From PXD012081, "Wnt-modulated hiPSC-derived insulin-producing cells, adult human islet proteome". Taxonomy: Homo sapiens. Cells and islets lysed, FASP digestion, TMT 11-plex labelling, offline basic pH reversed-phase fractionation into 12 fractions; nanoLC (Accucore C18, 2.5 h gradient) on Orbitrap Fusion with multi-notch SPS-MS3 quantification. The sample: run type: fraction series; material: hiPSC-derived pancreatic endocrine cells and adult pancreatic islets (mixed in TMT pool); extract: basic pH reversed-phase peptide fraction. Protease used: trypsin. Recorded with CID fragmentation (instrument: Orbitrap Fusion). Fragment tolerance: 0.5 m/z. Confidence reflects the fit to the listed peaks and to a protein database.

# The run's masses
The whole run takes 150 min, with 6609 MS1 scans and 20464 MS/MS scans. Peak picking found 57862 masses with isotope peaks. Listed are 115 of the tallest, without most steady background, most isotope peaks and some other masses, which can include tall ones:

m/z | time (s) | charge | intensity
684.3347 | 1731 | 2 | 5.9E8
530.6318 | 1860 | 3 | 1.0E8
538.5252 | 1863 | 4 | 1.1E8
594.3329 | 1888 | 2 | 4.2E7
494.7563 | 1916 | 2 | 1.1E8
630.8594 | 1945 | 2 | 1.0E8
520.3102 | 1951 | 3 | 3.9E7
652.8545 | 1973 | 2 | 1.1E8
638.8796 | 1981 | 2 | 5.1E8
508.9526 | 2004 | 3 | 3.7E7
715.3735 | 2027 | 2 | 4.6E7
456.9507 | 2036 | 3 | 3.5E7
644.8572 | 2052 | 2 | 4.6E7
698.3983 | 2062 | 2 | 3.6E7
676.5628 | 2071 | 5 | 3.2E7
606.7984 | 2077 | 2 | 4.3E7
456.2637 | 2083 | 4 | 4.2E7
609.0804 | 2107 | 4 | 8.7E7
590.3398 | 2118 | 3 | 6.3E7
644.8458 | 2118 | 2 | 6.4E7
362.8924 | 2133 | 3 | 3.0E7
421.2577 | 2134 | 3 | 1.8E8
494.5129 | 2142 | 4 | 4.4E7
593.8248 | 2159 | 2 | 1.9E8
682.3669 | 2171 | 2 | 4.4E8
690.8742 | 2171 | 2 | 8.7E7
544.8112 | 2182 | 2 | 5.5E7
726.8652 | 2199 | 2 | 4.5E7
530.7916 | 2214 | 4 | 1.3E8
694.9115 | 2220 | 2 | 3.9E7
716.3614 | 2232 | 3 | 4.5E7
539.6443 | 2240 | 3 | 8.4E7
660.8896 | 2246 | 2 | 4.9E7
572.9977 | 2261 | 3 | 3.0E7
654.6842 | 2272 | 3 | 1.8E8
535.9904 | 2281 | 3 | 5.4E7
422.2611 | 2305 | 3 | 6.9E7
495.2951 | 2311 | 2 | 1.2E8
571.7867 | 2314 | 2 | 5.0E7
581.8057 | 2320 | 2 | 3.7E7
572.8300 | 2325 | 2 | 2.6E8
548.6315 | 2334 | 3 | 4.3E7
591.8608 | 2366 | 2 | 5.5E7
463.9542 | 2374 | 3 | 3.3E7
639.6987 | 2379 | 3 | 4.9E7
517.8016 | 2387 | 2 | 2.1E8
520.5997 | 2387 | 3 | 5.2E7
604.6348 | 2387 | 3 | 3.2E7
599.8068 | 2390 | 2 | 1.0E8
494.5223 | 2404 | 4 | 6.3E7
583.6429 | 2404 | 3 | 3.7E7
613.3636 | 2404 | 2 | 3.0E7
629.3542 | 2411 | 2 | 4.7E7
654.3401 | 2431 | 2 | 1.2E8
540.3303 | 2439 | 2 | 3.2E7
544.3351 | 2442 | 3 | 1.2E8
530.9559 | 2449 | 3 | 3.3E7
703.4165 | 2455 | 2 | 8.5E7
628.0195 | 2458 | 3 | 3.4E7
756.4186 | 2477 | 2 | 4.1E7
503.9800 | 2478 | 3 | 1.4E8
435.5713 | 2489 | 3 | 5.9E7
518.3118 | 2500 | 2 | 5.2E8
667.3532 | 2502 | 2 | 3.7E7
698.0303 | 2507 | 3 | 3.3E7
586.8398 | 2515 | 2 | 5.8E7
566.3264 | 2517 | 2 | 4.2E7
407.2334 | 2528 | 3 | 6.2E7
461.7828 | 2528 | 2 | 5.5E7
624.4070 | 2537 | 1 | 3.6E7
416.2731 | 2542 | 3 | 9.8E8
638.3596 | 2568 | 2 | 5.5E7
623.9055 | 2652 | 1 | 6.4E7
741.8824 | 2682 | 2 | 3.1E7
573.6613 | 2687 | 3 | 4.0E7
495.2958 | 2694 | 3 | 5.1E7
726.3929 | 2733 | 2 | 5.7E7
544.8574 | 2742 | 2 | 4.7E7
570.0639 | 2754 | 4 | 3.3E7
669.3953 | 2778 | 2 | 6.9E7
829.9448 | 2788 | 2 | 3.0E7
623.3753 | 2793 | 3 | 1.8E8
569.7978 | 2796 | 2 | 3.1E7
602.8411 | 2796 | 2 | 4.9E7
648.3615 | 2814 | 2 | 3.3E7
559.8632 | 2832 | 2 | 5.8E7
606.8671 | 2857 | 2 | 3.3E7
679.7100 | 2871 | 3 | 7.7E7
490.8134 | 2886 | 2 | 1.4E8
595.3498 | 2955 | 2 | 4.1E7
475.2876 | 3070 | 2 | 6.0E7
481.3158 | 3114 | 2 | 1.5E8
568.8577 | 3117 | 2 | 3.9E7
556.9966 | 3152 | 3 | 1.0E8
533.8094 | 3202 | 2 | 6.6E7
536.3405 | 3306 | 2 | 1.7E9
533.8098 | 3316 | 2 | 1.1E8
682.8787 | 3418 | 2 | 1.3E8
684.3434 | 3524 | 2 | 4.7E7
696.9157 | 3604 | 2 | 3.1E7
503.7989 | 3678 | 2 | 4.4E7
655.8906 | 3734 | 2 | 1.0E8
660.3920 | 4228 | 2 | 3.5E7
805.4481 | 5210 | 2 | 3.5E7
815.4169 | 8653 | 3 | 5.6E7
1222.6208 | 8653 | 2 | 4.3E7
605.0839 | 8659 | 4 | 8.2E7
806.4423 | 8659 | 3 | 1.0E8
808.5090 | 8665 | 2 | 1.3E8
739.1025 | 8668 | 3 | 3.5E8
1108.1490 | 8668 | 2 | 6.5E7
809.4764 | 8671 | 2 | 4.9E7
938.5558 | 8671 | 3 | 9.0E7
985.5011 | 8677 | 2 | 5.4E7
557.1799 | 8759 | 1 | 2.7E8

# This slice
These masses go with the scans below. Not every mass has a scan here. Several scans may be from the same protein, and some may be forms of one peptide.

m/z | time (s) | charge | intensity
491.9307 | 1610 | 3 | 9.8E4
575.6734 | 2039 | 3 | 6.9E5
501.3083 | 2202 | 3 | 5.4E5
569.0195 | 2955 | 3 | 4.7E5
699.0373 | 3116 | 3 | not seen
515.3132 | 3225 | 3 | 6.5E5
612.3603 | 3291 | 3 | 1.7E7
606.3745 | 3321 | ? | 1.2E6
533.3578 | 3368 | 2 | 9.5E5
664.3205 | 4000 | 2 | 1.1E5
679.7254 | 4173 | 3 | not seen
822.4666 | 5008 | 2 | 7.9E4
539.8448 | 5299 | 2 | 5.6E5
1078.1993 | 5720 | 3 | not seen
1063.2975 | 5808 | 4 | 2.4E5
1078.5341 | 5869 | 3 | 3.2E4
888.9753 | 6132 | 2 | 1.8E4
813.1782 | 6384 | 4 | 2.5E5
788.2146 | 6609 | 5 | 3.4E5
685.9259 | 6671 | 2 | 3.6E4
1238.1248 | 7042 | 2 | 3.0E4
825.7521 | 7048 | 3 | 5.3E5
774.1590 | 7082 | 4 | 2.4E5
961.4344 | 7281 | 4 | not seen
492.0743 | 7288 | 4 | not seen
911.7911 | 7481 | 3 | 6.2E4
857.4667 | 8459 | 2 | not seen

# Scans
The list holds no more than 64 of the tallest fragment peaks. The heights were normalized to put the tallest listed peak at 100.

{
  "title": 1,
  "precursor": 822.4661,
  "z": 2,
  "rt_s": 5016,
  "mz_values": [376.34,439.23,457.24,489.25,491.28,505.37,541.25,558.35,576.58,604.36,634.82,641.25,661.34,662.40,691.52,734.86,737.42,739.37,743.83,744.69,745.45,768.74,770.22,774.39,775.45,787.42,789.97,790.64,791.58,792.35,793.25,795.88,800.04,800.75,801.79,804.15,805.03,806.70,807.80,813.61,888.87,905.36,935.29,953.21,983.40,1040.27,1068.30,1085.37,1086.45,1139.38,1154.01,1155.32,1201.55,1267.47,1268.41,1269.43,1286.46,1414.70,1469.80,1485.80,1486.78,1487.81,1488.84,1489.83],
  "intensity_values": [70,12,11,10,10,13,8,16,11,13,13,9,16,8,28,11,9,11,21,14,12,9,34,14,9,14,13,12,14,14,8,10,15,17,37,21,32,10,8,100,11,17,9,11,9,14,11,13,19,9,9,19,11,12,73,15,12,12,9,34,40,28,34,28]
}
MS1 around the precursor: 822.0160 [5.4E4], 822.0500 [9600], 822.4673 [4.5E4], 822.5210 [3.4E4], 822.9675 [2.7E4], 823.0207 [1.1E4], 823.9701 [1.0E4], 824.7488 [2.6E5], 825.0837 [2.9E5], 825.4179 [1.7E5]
Putative peptide: [TMT6plex]-SATSYTLSLDK[TMT6plex]
Estimated confidence: almost certain, 99%
From: Protein sidekick-1 (SDK1, Q7Z5N4)
Ions assigned: 376.34 [y1+], 489.25 [b3+], 491.28 [y2+], 604.36 [y3+], 739.37 [b5+], 804.15 [y5+], 813.61 [precursor-H2O++], 905.36 [y6+], 935.29 [b7-H2O+], 953.21 [b7+], 1040.27 [b8+], 1068.30 [y7+], 1155.32 [y8+], 1268.41 [b10+], 1269.43 [b10+ M+1]

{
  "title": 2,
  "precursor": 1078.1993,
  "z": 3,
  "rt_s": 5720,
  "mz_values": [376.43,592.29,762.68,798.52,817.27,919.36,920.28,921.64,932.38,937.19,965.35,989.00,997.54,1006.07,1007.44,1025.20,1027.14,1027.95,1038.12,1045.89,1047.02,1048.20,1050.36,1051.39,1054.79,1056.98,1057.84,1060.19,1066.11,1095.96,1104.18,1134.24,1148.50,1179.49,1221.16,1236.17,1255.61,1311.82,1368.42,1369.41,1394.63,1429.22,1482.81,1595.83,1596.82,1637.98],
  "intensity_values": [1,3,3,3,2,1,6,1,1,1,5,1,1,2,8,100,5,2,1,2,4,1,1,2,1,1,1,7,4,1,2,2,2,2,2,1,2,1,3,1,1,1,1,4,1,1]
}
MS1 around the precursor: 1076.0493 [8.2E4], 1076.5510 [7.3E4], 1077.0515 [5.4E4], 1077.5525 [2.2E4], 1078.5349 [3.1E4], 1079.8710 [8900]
Putative peptide: [TMT6plex]-ASVNSETESSFNINENTTASGTGLSEK[TMT6plex]
Estimated confidence: almost certain, 99%
From: mRNA cap guanine-N(7) methyltransferase (RNMT, O43148)
Ions assigned: 592.29 [y3+], 762.68 [y13++], 798.52 [b13++], 1007.44 [y8+], 1368.42 [b11+], 1369.41 [b11+ M+1], 1595.83 [b13+], 1596.82 [b13+ M+1]

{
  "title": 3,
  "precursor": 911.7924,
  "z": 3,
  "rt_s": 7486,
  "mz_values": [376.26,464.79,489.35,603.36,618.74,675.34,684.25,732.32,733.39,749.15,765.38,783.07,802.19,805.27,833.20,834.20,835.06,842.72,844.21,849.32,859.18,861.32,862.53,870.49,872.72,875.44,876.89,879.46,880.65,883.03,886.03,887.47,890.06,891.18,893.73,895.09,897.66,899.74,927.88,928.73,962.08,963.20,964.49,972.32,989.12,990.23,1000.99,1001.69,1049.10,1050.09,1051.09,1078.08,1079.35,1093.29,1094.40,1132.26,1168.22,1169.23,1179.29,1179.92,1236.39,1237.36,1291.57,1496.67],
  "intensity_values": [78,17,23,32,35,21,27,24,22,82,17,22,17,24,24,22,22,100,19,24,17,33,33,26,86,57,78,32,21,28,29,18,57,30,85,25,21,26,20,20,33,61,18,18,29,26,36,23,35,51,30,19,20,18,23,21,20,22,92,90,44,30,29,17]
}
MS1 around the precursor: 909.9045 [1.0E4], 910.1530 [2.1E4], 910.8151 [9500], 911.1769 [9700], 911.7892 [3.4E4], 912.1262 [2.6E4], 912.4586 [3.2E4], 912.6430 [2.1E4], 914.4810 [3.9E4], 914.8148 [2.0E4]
Putative peptide: [TMT6plex]-N[Deamidated]C[Carbamidomethyl]GC[Carbamidomethyl]LGASPNLEQLQEENLK[TMT6plex]
Estimated confidence: about even, 40%
Alternative assignments: [TMT6plex]-NC[Carbamidomethyl]GC[Carbamidomethyl]LGASPN[Deamidated]LEQLQEENLK[TMT6plex], less likely, 15%; [TMT6plex]-NC[Carbamidomethyl]GC[Carbamidomethyl]LGASPNLEQLQEEN[Deamidated]LK[TMT6plex], less likely, 10%; [TMT6plex]-NC[Carbamidomethyl]GC[Carbamidomethyl]LGASPNLEQLQEENLK[TMT6plex] isolated at M+1, less likely, 5%; none of these, less likely, 30%
From: Arginine--tRNA ligase, cytoplasmic (RARS1, P54136), if the peptide is right
Ions assigned under the best match: 376.26 [y1+], 489.35 [y2+], 603.36 [y3+], 732.32 [y4+], 835.06 [b5+], 842.72 [y12++], 861.32 [y5+], 872.72 [b14++], 886.03 [y13++], 927.88 [b15-H2O++], 963.20 [b7+], 972.32 [y6-NH3+], 1001.69 [b16++], 1050.09 [b8+], 1051.09 [b8+ M+1], 1179.29 [b19++]

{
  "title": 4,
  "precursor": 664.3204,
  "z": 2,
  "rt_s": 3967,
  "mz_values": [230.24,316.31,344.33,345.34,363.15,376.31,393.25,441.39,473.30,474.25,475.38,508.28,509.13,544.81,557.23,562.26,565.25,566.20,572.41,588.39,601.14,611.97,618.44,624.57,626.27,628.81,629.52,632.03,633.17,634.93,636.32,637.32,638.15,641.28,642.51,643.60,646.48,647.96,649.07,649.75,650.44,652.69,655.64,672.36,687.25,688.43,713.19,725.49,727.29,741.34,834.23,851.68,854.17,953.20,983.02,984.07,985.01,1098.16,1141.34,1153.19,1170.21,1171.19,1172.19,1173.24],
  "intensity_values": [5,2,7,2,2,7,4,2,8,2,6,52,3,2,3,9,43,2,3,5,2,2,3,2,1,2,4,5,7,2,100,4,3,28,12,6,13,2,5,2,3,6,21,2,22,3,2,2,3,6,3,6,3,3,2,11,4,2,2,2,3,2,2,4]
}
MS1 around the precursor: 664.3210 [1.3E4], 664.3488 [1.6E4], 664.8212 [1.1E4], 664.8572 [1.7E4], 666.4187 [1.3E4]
Putative peptide: [TMT6plex]-NPMDFSTMR
Estimated confidence: highly likely, 95%
From: Bromodomain adjacent to zinc finger domain protein 2A (BAZ2A, Q9UIF9)
Ions assigned: 344.33 [b1+], 572.41 [b3+], 641.28 [y5+], 687.25 [b4+], 688.43 [b4+ M+1], 834.23 [b5+], 984.07 [y8+], 985.01 [y8+ M+1]

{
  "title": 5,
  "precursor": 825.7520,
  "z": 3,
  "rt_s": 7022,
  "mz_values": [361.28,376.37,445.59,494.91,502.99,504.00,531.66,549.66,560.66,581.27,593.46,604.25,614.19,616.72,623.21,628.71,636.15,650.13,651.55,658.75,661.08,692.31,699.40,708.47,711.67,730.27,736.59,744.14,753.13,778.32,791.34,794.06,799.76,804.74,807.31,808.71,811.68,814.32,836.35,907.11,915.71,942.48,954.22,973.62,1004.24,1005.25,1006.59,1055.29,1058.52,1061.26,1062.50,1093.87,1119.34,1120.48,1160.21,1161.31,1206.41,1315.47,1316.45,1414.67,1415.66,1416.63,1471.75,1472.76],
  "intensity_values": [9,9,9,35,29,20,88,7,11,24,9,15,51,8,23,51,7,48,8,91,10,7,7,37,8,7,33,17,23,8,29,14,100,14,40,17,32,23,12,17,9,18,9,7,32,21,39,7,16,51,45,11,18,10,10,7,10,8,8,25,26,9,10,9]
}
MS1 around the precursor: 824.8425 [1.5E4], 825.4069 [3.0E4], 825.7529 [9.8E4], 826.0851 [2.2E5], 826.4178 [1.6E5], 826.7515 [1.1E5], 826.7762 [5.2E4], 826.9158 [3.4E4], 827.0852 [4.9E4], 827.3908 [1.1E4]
Putative peptide: [TMT6plex]-TYSVGVC[Carbamidomethyl]TFAVGPEQGGC[Carbamidomethyl]K[TMT6plex]
Estimated confidence: almost certain, 99%
From: Cation-independent mannose-6-phosphate receptor (IGF2R, P11717)
Ions assigned: 581.27 [b3+ or y9++], 616.72 [y10++], 623.21 [b9++], 650.13 [y4+], 658.75 [b10++], 736.59 [b12++], 778.32 [y5+], 836.35 [b6+], 907.11 [y6+], 1004.24 [y7+], 1005.25 [y7+ M+1], 1061.26 [y8+], 1160.21 [y9+], 1161.31 [y9+ M+1], 1315.47 [b10+], 1316.45 [b10+ M+1], 1414.67 [b11+], 1415.66 [b11+ M+1], 1471.75 [b12+], 1472.76 [b12+ M+1]

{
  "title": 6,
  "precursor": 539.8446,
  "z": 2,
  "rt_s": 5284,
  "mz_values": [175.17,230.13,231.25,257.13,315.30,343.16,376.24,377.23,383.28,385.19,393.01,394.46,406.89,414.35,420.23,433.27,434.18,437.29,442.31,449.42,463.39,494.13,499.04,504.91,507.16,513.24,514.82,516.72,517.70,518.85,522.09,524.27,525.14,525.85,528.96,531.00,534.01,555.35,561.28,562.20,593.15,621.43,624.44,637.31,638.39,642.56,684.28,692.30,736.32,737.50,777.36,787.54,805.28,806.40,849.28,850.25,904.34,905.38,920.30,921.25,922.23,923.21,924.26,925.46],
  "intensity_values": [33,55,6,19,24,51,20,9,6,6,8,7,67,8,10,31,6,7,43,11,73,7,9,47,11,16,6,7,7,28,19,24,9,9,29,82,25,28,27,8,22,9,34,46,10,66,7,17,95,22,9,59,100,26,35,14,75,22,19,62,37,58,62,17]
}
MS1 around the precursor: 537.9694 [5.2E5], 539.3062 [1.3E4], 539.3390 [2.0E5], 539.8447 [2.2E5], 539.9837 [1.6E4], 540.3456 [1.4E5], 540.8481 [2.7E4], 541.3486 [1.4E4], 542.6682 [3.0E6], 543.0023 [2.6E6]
Putative peptide: [TMT6plex]-LVLSYVR
Estimated confidence: highly likely, 95%
From: Cation-independent mannose-6-phosphate receptor (IGF2R, P11717) (or a close relative)
Ions assigned: 175.17 [y1+], 257.13 [y2-NH3+], 315.30 [a1+], 343.16 [b1+], 414.35 [a2+], 420.23 [y3-NH3+], 437.29 [y3+], 442.31 [b2+], 507.16 [y4-NH3+], 524.27 [y4+], 525.14 [y4+ M+1], 531.00 [precursor-H2O++], 555.35 [b3+], 637.31 [y5+], 638.39 [y5+ M+1], 642.56 [b4+], 736.32 [y6+], 737.50 [y6+ M+1], 805.28 [b5+], 806.40 [b5+ M+1], 904.34 [b6+], 905.38 [b6+ M+1]

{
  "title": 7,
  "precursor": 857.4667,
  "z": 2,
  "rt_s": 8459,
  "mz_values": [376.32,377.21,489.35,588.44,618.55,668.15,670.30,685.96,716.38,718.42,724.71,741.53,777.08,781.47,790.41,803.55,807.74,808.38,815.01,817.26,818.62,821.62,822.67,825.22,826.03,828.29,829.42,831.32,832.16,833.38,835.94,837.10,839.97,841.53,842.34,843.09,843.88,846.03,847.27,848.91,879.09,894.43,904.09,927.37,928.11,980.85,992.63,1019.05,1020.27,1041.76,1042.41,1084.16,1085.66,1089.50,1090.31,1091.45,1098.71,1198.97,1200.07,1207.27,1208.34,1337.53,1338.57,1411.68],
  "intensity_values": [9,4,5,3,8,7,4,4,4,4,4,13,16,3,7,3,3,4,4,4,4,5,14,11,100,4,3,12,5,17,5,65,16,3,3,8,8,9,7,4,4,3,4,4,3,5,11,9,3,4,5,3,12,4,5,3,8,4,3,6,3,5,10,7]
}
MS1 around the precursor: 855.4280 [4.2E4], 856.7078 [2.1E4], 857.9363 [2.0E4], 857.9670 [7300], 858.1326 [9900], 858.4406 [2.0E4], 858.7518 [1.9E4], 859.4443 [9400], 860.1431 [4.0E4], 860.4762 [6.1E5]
Putative peptide: no reliable match

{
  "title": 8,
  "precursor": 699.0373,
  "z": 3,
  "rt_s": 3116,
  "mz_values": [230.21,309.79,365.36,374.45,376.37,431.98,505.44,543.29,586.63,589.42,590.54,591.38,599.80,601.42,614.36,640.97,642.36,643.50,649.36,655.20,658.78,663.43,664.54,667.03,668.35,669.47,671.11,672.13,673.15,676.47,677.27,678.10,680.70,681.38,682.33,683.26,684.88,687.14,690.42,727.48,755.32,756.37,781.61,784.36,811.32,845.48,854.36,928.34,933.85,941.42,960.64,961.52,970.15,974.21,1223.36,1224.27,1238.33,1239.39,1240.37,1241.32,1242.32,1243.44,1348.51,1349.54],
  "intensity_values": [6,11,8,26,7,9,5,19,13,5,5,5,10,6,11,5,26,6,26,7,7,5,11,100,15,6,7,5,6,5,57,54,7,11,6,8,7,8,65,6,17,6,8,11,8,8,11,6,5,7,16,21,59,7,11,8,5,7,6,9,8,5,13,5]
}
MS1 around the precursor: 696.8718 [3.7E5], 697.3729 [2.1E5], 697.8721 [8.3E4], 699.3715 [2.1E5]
Putative peptide: [TMT6plex]-GQQVIVSYEDESSLRR
Estimated confidence: almost certain, 99%
From: PI-PLC X domain-containing protein 1 (PLCXD1, Q9NUJ7)
Ions assigned: 309.79 [y5++], 374.45 [y6++], 431.98 [y7++], 543.29 [b3+], 642.36 [b4+], 643.50 [b4+ M+1], 755.32 [b5+], 756.37 [b5+ M+1], 854.36 [b6+], 941.42 [b7+], 960.64 [b15++], 1223.36 [y10-H2O+], 1224.27 [y10-H2O+ M+1], 1241.32 [y10+], 1242.32 [y10+ M+1], 1348.51 [b10+], 1349.54 [b10+ M+1]

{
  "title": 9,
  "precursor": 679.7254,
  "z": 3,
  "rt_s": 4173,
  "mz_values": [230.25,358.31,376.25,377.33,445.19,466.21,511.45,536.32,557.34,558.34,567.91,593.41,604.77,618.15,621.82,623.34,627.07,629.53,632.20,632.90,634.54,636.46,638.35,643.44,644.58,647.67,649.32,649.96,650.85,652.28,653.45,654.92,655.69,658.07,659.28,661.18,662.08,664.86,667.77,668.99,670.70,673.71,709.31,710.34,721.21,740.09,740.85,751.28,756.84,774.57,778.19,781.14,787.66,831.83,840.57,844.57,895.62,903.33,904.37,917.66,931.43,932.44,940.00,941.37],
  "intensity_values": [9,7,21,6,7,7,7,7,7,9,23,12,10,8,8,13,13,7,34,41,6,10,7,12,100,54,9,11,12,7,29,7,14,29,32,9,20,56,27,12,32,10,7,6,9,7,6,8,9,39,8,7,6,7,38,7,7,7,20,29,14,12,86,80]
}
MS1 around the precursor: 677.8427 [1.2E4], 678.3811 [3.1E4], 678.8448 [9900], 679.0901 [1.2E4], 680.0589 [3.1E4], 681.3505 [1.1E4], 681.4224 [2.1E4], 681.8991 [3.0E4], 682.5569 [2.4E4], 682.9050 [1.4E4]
Putative peptide: [TMT6plex]-QSITDELK[TMT6plex]QC[Carbamidomethyl]K[TMT6plex]
Estimated confidence: almost certain, 99%
From: Sarcolemmal membrane-associated protein (SLMAP, Q14BN4)
Ions assigned: 376.25 [y1+], 377.33 [y1+ M+1], 445.19 [b2+], 511.45 [y4++], 536.32 [y2+], 558.34 [b3+], 567.91 [y5++], 632.20 [y6++], 659.28 [b4+], 774.57 [b5+], 840.57 [y10++], 903.33 [b6+]

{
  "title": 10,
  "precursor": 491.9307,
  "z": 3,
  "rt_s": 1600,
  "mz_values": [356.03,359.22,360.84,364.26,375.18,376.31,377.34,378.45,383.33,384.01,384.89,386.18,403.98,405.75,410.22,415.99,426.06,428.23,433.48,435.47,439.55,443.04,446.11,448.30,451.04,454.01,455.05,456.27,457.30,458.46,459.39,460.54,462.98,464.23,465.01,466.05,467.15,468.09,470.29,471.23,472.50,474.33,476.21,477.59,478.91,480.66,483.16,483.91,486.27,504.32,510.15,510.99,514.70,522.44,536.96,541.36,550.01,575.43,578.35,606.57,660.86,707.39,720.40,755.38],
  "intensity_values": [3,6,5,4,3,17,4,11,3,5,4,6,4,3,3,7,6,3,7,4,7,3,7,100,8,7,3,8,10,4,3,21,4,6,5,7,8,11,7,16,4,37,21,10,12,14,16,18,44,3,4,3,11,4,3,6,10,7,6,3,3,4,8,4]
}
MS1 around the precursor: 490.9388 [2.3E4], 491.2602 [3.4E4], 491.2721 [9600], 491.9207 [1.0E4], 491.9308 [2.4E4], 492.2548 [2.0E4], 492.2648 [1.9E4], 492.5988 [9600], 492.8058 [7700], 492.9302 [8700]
Putative peptide: [TMT6plex]-SHSPEEMAK[TMT6plex]
Estimated confidence: highly likely, 85%
Alternative assignments: none of these, less likely, 15%
From: Protein ABHD13 (ABHD13, Q7L211)
Ions assigned: 376.31 [y1+], 377.34 [y1+ M+1], 486.27 [precursor-H2O+++], 514.70 [b7++], 550.01 [b8++], 578.35 [y3+], 707.39 [y4+]

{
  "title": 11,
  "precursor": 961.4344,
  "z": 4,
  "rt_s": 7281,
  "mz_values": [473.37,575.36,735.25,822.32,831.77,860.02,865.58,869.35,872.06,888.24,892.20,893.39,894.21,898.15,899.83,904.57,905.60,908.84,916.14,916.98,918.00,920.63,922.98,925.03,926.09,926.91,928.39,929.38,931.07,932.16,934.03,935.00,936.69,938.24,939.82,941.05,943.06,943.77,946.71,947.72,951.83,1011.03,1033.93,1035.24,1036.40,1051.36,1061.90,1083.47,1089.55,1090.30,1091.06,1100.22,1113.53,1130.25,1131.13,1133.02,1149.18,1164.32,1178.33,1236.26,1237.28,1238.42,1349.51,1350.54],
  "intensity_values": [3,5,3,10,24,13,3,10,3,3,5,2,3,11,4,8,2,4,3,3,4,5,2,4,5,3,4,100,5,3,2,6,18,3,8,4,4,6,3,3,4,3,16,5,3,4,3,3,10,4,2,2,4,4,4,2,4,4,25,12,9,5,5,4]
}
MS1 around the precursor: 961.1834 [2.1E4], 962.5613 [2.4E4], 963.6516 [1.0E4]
Putative peptide: [TMT6plex]-GWTC[Carbamidomethyl]PSPDSTREDLAYC[Carbamidomethyl]EHLSDSQEDITWR isolated at M+2
Estimated confidence: almost certain, 99%
From: Bromodomain adjacent to zinc finger domain protein 2A (BAZ2A, Q9UIF9)
Ions assigned: 473.37 [b2+], 831.77 [b19+++], 860.02 [b13++], 869.35 [b20+++], 898.15 [b21+++], 929.38 [y7-H2O+], 936.69 [b22+++], 1033.93 [b16++], 1061.90 [y17++], 1089.55 [b26+++], 1178.33 [b18++], 1236.26 [y10+], 1237.28 [y10+ M+1], 1349.51 [y11+], 1350.54 [y11+ M+1]

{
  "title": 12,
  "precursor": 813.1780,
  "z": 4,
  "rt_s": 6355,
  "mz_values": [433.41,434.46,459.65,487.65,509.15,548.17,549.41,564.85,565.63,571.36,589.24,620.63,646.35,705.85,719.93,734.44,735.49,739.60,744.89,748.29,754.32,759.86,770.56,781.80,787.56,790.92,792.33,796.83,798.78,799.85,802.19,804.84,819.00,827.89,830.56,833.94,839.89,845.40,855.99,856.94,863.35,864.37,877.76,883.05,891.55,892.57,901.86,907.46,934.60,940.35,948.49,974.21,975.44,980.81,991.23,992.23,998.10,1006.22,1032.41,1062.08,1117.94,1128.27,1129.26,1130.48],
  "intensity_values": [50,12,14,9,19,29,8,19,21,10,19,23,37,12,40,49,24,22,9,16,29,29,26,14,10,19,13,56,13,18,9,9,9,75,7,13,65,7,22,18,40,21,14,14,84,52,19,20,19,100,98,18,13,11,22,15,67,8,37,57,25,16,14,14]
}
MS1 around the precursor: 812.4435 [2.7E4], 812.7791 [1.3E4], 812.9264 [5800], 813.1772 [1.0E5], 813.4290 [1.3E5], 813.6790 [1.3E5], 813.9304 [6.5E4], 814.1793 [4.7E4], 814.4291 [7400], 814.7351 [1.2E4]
Putative peptide: [TMT6plex]-K[TMT6plex]TQTVC[Carbamidomethyl]NFTDGALVQHQEWDGK[TMT6plex]
Estimated confidence: almost certain, 99%
From: Fatty acid-binding protein 5 (FABP5, Q01469)
Ions assigned: 433.41 [y2+], 434.46 [y2+ M+1], 548.17 [y3+], 564.85 [y7++], 734.44 [y4+], 735.49 [y4+ M+1], 770.56 [y11++], 798.78 [y12++], 827.89 [b10++], 845.40 [y5-H2O+], 855.99 [b11++], 863.35 [y5+], 864.37 [y5+ M+1], 891.55 [b12++], 948.49 [b13++], 991.23 [y6+], 992.23 [y6+ M+1]

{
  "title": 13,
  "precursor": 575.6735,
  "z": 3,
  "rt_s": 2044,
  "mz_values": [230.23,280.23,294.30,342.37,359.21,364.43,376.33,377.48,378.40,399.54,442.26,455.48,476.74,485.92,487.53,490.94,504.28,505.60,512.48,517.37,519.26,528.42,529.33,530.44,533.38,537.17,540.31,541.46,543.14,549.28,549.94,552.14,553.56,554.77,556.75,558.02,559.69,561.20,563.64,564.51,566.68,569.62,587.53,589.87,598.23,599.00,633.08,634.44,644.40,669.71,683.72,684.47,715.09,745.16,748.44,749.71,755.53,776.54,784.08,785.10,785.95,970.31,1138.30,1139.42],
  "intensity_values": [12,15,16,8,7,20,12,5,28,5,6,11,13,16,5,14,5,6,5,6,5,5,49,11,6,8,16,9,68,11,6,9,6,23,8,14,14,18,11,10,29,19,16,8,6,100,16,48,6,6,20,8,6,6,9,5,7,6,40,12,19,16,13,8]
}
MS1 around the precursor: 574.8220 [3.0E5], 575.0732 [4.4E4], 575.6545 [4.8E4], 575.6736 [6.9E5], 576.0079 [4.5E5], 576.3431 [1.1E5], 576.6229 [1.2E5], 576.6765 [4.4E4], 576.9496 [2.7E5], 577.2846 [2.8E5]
Putative peptide: [TMT6plex]-K[TMT6plex]PAPGATDAVPSR
Estimated confidence: almost certain, 99%
From: RNA polymerase II elongation factor ELL (ELL, P55199)
Ions assigned: 294.30 [b1++], 359.21 [y3+], 378.40 [b3++], 455.48 [b5++], 476.74 [y10-H2O++], 485.92 [y10++], 490.94 [b6++], 529.33 [y5+], 530.44 [y5+ M+1], 587.53 [b1+], 589.87 [b8-H2O++], 599.00 [b8++], 634.44 [b9++], 644.40 [y6+], 683.72 [b10++], 745.16 [y7+], 755.53 [b3+], 970.31 [y10+]

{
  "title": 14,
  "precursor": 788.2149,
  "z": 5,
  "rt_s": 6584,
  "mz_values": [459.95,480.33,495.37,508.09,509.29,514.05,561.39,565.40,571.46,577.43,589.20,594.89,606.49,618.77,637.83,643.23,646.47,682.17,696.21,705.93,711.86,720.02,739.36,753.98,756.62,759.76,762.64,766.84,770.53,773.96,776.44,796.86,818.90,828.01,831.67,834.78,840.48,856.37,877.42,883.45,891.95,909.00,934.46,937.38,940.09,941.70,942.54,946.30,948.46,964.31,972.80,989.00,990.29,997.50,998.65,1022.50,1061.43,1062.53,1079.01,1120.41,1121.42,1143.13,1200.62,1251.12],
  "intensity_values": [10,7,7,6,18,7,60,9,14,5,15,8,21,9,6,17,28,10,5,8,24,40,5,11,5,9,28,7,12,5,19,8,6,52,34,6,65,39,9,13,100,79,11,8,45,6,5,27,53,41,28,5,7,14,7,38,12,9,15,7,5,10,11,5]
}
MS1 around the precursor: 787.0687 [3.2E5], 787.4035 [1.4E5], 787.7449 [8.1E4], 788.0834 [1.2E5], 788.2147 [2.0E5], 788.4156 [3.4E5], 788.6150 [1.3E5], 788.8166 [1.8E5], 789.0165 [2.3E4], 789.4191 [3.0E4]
Compared with scan 12, the neutral mass is about 687.36 Da heavier. Recurring here: scan 12's b11++, b12++ and b13++.
Putative peptide: [TMT6plex]-K[TMT6plex]TQTVC[Carbamidomethyl]NFTDGALVQHQEWDGK[TMT6plex]ESTITR
Estimated confidence: almost certain, 99%
From: Fatty acid-binding protein 5 (FABP5, Q01469)
Ions assigned: 577.43 [y5+], 753.98 [b16+++], 856.37 [b11++], 883.45 [y21+++], 891.95 [b12++], 940.09 [b20+++], 948.46 [b13++], 972.80 [y14++], 997.50 [b14++], 1022.50 [y15++], 1061.43 [b15++], 1079.01 [y16++]

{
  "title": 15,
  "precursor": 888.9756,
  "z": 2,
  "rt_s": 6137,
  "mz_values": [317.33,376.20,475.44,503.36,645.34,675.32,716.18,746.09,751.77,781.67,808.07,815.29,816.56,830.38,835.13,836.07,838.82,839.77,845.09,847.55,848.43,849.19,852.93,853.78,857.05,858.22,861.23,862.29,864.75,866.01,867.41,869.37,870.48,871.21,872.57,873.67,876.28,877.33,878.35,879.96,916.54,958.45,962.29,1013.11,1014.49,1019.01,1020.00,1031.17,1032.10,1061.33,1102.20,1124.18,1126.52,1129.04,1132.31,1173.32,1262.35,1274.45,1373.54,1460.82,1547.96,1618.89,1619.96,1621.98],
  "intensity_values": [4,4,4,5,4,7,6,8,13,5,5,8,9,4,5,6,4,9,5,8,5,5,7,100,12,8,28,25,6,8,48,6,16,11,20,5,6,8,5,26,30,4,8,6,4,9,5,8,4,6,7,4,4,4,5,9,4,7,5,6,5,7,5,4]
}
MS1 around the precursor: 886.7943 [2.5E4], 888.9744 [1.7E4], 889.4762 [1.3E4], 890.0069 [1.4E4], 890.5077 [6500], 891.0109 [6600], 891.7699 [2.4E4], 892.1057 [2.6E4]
Putative peptide: [TMT6plex]-SWTAADTVAQITQR
Estimated confidence: almost certain, 99%
From: HLA class I histocompatibility antigen, alpha chain F (HLA-F, P30511)
Ions assigned: 645.34 [y5+], 675.32 [b4+], 716.18 [y6+], 746.09 [b5+], 815.29 [y7+], 861.23 [b6+], 879.96 [precursor-H2O++], 916.54 [y8+], 962.29 [b7+], 1061.33 [b8+], 1132.31 [b9+], 1173.32 [y11+], 1274.45 [y12+], 1373.54 [b11+]

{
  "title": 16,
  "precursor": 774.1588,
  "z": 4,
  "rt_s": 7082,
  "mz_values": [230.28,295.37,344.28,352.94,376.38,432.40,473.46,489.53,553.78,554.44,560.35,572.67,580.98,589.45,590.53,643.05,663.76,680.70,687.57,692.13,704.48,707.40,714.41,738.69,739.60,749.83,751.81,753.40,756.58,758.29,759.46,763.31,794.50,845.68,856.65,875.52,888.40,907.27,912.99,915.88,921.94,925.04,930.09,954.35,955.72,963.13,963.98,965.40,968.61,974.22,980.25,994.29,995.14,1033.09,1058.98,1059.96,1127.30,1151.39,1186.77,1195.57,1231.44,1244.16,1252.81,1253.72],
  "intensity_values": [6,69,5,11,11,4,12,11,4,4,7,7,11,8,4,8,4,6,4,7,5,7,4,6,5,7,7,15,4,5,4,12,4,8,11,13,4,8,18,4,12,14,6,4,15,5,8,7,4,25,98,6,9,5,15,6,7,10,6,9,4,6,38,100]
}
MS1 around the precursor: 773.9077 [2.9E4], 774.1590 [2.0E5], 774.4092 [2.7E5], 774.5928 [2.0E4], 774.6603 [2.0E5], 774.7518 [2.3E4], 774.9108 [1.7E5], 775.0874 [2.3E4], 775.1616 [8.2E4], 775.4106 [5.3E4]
Putative peptide: [TMT6plex]-TTQFSC[Carbamidomethyl]TLGEK[TMT6plex]FEETTADGRK[TMT6plex]
Estimated confidence: almost certain, 99%
From: Fatty acid-binding protein 5 (FABP5, Q01469)
Ions assigned: 295.37 [y3++], 352.94 [y4++], 376.38 [y1+], 432.40 [b2+], 489.53 [y7++], 553.78 [y8++], 560.35 [b3+], 580.98 [y11+++], 589.45 [y3+], 590.53 [y3+ M+1], 643.05 [y13+++], 692.13 [y10++], 704.48 [y4+], 707.40 [b4+], 794.50 [b5+], 845.68 [y18+++], 856.65 [b11++], 930.09 [b12++], 954.35 [b6+], 963.98 [y13++], 1058.98 [b14++], 1195.57 [b17++], 1252.81 [b18++]

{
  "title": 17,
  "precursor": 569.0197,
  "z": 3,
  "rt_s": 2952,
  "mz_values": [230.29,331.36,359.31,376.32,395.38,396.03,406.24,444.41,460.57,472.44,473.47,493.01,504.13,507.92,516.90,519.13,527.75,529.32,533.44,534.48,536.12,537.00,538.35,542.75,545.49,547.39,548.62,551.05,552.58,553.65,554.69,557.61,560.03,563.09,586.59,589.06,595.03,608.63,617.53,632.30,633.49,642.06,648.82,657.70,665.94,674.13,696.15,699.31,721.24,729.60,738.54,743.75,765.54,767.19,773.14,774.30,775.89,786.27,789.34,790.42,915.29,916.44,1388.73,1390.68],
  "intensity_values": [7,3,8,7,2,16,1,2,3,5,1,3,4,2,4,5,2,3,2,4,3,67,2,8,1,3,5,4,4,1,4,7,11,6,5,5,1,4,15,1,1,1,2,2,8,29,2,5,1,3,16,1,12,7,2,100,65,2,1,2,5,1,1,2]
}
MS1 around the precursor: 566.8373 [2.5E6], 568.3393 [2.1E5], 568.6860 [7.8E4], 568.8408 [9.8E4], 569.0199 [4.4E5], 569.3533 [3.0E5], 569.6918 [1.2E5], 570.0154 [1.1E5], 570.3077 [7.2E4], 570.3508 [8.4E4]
Putative peptide: [TMT6plex]-ELGGLSEGK[TMT6plex]K[TMT6plex]
Estimated confidence: almost certain, 99%
From: Prostaglandin reductase 3 (PTGR3, Q8N4Q0)
Ions assigned: 331.36 [a1+], 359.31 [b1+], 376.32 [y1+], 396.03 [y3++], 460.57 [y4++], 472.44 [b2+], 473.47 [b2+ M+1], 504.13 [y5++], 529.32 [b3+], 560.03 [y6++], 586.59 [b4+], 589.06 [y7++], 608.63 [y8-H2O++], 617.53 [y8++], 674.13 [y9++], 699.31 [b5+], 790.42 [y3+]

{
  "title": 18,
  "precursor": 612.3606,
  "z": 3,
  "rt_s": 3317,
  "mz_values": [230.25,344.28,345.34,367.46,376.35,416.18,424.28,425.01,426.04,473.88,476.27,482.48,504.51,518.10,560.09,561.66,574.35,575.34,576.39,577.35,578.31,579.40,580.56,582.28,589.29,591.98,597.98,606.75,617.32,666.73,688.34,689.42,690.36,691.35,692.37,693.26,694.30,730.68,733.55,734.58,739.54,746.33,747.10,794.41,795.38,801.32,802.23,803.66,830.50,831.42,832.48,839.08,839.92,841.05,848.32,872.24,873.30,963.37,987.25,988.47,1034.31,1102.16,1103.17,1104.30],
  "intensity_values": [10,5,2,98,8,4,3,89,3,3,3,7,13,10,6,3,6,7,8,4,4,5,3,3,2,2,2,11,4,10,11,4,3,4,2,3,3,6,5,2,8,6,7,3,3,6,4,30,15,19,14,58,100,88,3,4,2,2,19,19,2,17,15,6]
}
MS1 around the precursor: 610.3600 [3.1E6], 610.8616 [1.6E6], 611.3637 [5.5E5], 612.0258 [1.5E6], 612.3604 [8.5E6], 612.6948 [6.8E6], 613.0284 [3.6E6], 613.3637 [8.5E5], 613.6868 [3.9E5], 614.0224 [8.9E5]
Putative peptide: [TMT6plex]-NC[Carbamidomethyl]LALADDK[TMT6plex]K[TMT6plex]
Estimated confidence: almost certain, 99%
From: Core histone macro-H2A.1 (MACROH2A1, O75367)
Ions assigned: 344.28 [b1+], 367.46 [y2++], 376.35 [y1+], 425.01 [y3++], 476.27 [a2+], 518.10 [y5++], 574.35 [y6++], 589.29 [a3+], 606.75 [precursor-H2O+++], 617.32 [b3+], 666.73 [y8++], 688.34 [b4+], 689.42 [b4+ M+1], 733.55 [y2+], 734.58 [y2+ M+1], 746.33 [y9++], 801.32 [b5+], 830.50 [y3-H2O+], 831.42 [y3-NH3+], 987.25 [b7+]

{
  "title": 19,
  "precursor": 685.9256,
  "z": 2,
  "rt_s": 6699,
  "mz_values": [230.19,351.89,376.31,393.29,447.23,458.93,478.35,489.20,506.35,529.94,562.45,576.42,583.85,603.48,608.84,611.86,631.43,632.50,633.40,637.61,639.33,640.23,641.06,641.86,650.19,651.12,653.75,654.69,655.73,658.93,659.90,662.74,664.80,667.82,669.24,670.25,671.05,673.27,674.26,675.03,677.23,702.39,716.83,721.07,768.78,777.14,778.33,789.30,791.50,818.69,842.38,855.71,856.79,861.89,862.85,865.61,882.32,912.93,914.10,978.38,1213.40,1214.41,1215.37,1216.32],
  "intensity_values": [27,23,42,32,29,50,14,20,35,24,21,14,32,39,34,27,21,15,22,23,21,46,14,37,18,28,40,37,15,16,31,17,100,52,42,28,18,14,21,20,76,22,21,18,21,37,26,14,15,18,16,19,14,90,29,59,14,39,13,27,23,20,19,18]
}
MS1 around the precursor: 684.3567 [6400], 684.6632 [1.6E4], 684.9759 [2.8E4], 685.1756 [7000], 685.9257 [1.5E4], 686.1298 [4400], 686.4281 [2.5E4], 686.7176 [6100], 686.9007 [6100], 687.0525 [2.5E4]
Putative peptide: [TMT6plex]-YIYVNLK[TMT6plex]
Estimated confidence: almost certain, 99%
From: Transmembrane 9 superfamily member 1 (TM9SF1, O15321)
Ions assigned: 351.89 [y4++], 376.31 [y1+], 393.29 [b1+], 478.35 [a2+], 506.35 [b2+], 603.48 [y3+], 677.23 [precursor-H2O++], 702.39 [y4+], 865.61 [y5+]

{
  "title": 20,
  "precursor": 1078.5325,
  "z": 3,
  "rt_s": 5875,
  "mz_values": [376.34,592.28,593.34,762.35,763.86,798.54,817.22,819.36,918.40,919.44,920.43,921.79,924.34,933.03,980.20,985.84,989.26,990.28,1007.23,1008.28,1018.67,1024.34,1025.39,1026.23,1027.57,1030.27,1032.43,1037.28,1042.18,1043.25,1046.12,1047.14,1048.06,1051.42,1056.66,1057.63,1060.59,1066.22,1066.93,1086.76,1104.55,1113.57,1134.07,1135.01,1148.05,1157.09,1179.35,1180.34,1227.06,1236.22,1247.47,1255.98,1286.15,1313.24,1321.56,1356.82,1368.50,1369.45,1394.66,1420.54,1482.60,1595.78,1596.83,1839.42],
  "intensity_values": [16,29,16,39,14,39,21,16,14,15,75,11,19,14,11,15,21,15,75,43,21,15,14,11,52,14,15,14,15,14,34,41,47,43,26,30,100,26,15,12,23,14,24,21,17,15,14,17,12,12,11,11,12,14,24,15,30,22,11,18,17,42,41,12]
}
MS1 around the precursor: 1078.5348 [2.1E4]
Putative peptide: [TMT6plex]-ASVNSETESSFNINENTTASGTGLSEK[TMT6plex] isolated at M+1
Estimated confidence: highly likely, 90%
From: mRNA cap guanine-N(7) methyltransferase (RNMT, O43148)
Ions assigned: 376.34 [y1+], 592.28 [y3+], 762.35 [y5+], 798.54 [b13++], 817.22 [b6+], 819.36 [y14++], 918.40 [b7+], 920.43 [y7+], 933.03 [y16++], 1007.23 [y8+], 1008.28 [y8+ M+1], 1027.57 [b17++], 1030.27 [b8-NH3+], 1047.14 [b8+], 1104.55 [b19-H2O++], 1113.57 [b19++], 1148.05 [b20-H2O++], 1157.09 [b20++], 1179.35 [y10+], 1227.06 [b22-H2O++], 1236.22 [b22++], 1321.56 [b24++], 1368.50 [b11+], 1369.45 [b11+ M+1], 1394.66 [y12+], 1482.60 [b12+], 1595.78 [b13+], 1596.83 [b13+ M+1]

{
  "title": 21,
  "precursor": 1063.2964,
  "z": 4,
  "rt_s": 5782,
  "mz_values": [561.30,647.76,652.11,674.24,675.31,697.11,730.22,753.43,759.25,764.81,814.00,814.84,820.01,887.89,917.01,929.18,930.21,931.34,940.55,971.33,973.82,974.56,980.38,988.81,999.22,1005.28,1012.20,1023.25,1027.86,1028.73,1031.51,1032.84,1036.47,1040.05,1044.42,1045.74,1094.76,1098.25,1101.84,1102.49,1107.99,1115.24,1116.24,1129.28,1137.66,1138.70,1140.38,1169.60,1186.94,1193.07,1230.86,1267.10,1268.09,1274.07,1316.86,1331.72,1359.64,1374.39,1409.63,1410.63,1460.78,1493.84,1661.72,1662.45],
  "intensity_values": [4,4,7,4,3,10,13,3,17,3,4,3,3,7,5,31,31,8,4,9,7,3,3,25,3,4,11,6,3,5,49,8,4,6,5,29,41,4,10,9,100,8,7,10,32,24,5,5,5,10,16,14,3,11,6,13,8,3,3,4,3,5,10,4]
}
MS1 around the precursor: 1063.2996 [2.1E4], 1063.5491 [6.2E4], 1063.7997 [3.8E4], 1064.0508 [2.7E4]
Putative peptide: [TMT6plex]-K[TMT6plex]SATVK[TMT6plex]PGAVGAGEFVSPC[Carbamidomethyl]ESGDN[Deamidated]TGEPSALEEQR
Estimated confidence: about even, 55%
Alternative assignments: [TMT6plex]-K[TMT6plex]SATVK[TMT6plex]PGAVGAGEFVSPC[Carbamidomethyl]ESGDNTGEPSALEEQR isolated at M+1, less likely, 15%; [TMT6plex]-K[TMT6plex]SATVK[TMT6plex]PGAVGAGEFVSPC[Carbamidomethyl]ESGDNTGEPSALEEQ[Deamidated]R, less likely, 10%; none of these, less likely, 20%
From: TP53-binding protein 1 (TP53BP1, Q12888), if the peptide is right
Ions assigned under the best match: 561.30 [y4+], 652.11 [b6++], 814.00 [b10++], 929.18 [y8+], 940.55 [y17++], 971.33 [b14++], 988.81 [y18++], 1012.20 [b24+++], 1032.84 [y19++], 1107.99 [b27+++], 1137.66 [b17++], 1193.07 [y33+++ or b30+++], 1230.86 [b31+++], 1274.07 [b32+++], 1331.72 [y12+], 1359.64 [b34+++], 1374.39 [b21++], 1661.72 [b27++]

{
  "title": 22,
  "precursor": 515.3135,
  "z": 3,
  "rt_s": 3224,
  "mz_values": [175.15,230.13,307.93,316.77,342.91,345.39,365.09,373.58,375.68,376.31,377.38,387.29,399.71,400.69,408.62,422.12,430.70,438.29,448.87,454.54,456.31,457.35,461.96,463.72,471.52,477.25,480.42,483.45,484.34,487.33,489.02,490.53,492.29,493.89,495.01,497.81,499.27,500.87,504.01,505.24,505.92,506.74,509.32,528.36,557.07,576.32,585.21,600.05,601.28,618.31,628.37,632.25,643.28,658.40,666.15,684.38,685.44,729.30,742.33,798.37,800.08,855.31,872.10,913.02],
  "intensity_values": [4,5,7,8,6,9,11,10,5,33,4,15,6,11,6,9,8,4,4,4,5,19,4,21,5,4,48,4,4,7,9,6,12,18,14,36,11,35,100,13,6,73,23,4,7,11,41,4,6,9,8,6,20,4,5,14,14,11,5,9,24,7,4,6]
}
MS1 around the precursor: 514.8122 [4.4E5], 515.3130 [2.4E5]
Putative peptide: [TMT6plex]-IIEVNQNQK[TMT6plex]
Estimated confidence: almost certain, 99%
From: Transcription intermediary factor 1-alpha (TRIM24, O15164)
Ions assigned: 373.58 [y4++], 376.31 [y1+], 377.38 [y1+ M+1], 399.71 [b5++], 430.70 [y5++], 438.29 [b2-H2O+], 456.31 [b2+], 463.72 [b6++], 480.42 [y6++], 504.01 [y2+], 509.32 [precursor-H2O+++], 585.21 [b3+ or b8++], 618.31 [y3+], 684.38 [b4+], 729.30 [y4-NH3+], 798.37 [b5+]

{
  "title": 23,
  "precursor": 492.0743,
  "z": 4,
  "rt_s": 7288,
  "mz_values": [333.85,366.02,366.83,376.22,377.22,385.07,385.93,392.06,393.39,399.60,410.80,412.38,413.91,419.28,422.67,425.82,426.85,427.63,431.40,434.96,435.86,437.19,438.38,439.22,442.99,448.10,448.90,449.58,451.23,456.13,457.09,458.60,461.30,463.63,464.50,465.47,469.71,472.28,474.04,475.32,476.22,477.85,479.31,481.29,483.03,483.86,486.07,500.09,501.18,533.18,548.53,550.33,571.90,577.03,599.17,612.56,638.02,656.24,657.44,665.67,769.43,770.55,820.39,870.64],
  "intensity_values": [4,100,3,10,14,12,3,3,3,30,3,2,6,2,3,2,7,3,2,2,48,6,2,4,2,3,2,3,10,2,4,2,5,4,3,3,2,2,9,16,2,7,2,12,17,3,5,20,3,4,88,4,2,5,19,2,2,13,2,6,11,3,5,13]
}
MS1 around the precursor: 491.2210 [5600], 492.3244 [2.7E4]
Putative peptide: [TMT6plex]-LEAIITPPPAK[TMT6plex]K[TMT6plex]
Estimated confidence: almost certain, 99%
From: Core histone macro-H2A.1 (MACROH2A1, O75367)
Ions assigned: 366.02 [y6+++], 376.22 [y1+], 399.60 [y7+++], 435.86 [b6++], 451.23 [y4++], 472.28 [b2+], 475.32 [b7-H2O++ or y9+++], 500.09 [y5++], 548.53 [y6++], 599.17 [y7++], 656.24 [b4+], 657.44 [b4+ M+1], 769.43 [b5+], 770.55 [b5+ M+1], 870.64 [b6+]

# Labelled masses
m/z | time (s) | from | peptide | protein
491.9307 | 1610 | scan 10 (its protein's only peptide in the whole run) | [TMT6plex]-SHSPEEMAK[TMT6plex] | ABHD13 (rests on one peptide)
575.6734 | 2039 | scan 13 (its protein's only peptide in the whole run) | [TMT6plex]-K[TMT6plex]PAPGATDAVPSR | ELL (rests on one peptide)
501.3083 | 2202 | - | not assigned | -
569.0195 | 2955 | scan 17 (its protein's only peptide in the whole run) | [TMT6plex]-ELGGLSEGK[TMT6plex]K[TMT6plex] | PTGR3 (rests on one peptide)
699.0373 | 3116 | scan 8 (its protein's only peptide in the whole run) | [TMT6plex]-GQQVIVSYEDESSLRR | PLCXD1 (rests on one peptide)
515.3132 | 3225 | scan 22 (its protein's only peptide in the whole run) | [TMT6plex]-IIEVNQNQK[TMT6plex] | TRIM24 (rests on one peptide)
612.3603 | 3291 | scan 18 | [TMT6plex]-NC[Carbamidomethyl]LALADDK[TMT6plex]K[TMT6plex] | MACROH2A1
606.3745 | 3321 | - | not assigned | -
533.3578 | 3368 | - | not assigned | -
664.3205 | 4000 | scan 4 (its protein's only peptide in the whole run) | [TMT6plex]-NPMDFSTMR | BAZ2A (rests on one peptide)
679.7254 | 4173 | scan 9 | [TMT6plex]-QSITDELK[TMT6plex]QC[Carbamidomethyl]K[TMT6plex] | SLMAP
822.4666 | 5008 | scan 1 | [TMT6plex]-SATSYTLSLDK[TMT6plex] | SDK1
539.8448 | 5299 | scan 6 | [TMT6plex]-LVLSYVR | IGF2R (or a close relative)
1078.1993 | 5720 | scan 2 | [TMT6plex]-ASVNSETESSFNINENTTASGTGLSEK[TMT6plex] | RNMT
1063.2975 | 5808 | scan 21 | [TMT6plex]-K[TMT6plex]SATVK[TMT6plex]PGAVGAGEFVSPC[Carbamidomethyl]ESGDN[Deamidated]TGEPSALEEQR (uncertain) | TP53BP1, if the peptide is right
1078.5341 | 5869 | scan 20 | [TMT6plex]-ASVNSETESSFNINENTTASGTGLSEK[TMT6plex] isolated at M+1 | RNMT
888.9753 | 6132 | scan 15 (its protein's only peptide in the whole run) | [TMT6plex]-SWTAADTVAQITQR | HLA-F (rests on one peptide)
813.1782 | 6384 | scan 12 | [TMT6plex]-K[TMT6plex]TQTVC[Carbamidomethyl]NFTDGALVQHQEWDGK[TMT6plex] | FABP5
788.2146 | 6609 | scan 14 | [TMT6plex]-K[TMT6plex]TQTVC[Carbamidomethyl]NFTDGALVQHQEWDGK[TMT6plex]ESTITR | FABP5
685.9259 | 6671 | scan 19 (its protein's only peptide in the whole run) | [TMT6plex]-YIYVNLK[TMT6plex] | TM9SF1 (rests on one peptide)
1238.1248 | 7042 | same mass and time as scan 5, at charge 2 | [TMT6plex]-TYSVGVC[Carbamidomethyl]TFAVGPEQGGC[Carbamidomethyl]K[TMT6plex] | IGF2R
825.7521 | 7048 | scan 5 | [TMT6plex]-TYSVGVC[Carbamidomethyl]TFAVGPEQGGC[Carbamidomethyl]K[TMT6plex] | IGF2R
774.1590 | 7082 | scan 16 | [TMT6plex]-TTQFSC[Carbamidomethyl]TLGEK[TMT6plex]FEETTADGRK[TMT6plex] | FABP5
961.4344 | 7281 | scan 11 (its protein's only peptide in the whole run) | [TMT6plex]-GWTC[Carbamidomethyl]PSPDSTREDLAYC[Carbamidomethyl]EHLSDSQEDITWR isolated at M+2 | BAZ2A (rests on one peptide)
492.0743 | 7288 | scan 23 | [TMT6plex]-LEAIITPPPAK[TMT6plex]K[TMT6plex] | MACROH2A1
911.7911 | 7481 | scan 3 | [TMT6plex]-N[Deamidated]C[Carbamidomethyl]GC[Carbamidomethyl]LGASPNLEQLQEENLK[TMT6plex] (only a guess) | RARS1, if the peptide is right
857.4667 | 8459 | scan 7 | not assigned | -

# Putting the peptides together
- Scans 4 and 11: 2 peptides of Bromodomain adjacent to zinc finger domain protein 2A (BAZ2A, Q9UIF9). These scans cover residues 1537-1566 and 1836-1844 of its 1905 residues.
- Scans 5 and 6: 2 peptides of Cation-independent mannose-6-phosphate receptor (IGF2R, P11717). These scans cover residues 260-266 and 1833-1851 of its 2491 residues. 1 of the peptides could also come from a close relative.
- Scans 12, 14 and 16: 3 peptides of Fatty acid-binding protein 5 (FABP5, Q01469). These scans cover residues 62-109 of its 135 residues.
- Scans 18 and 23: 2 peptides of Core histone macro-H2A.1 (MACROH2A1, O75367). These scans cover residues 124-135 and 293-302 of its 369 residues.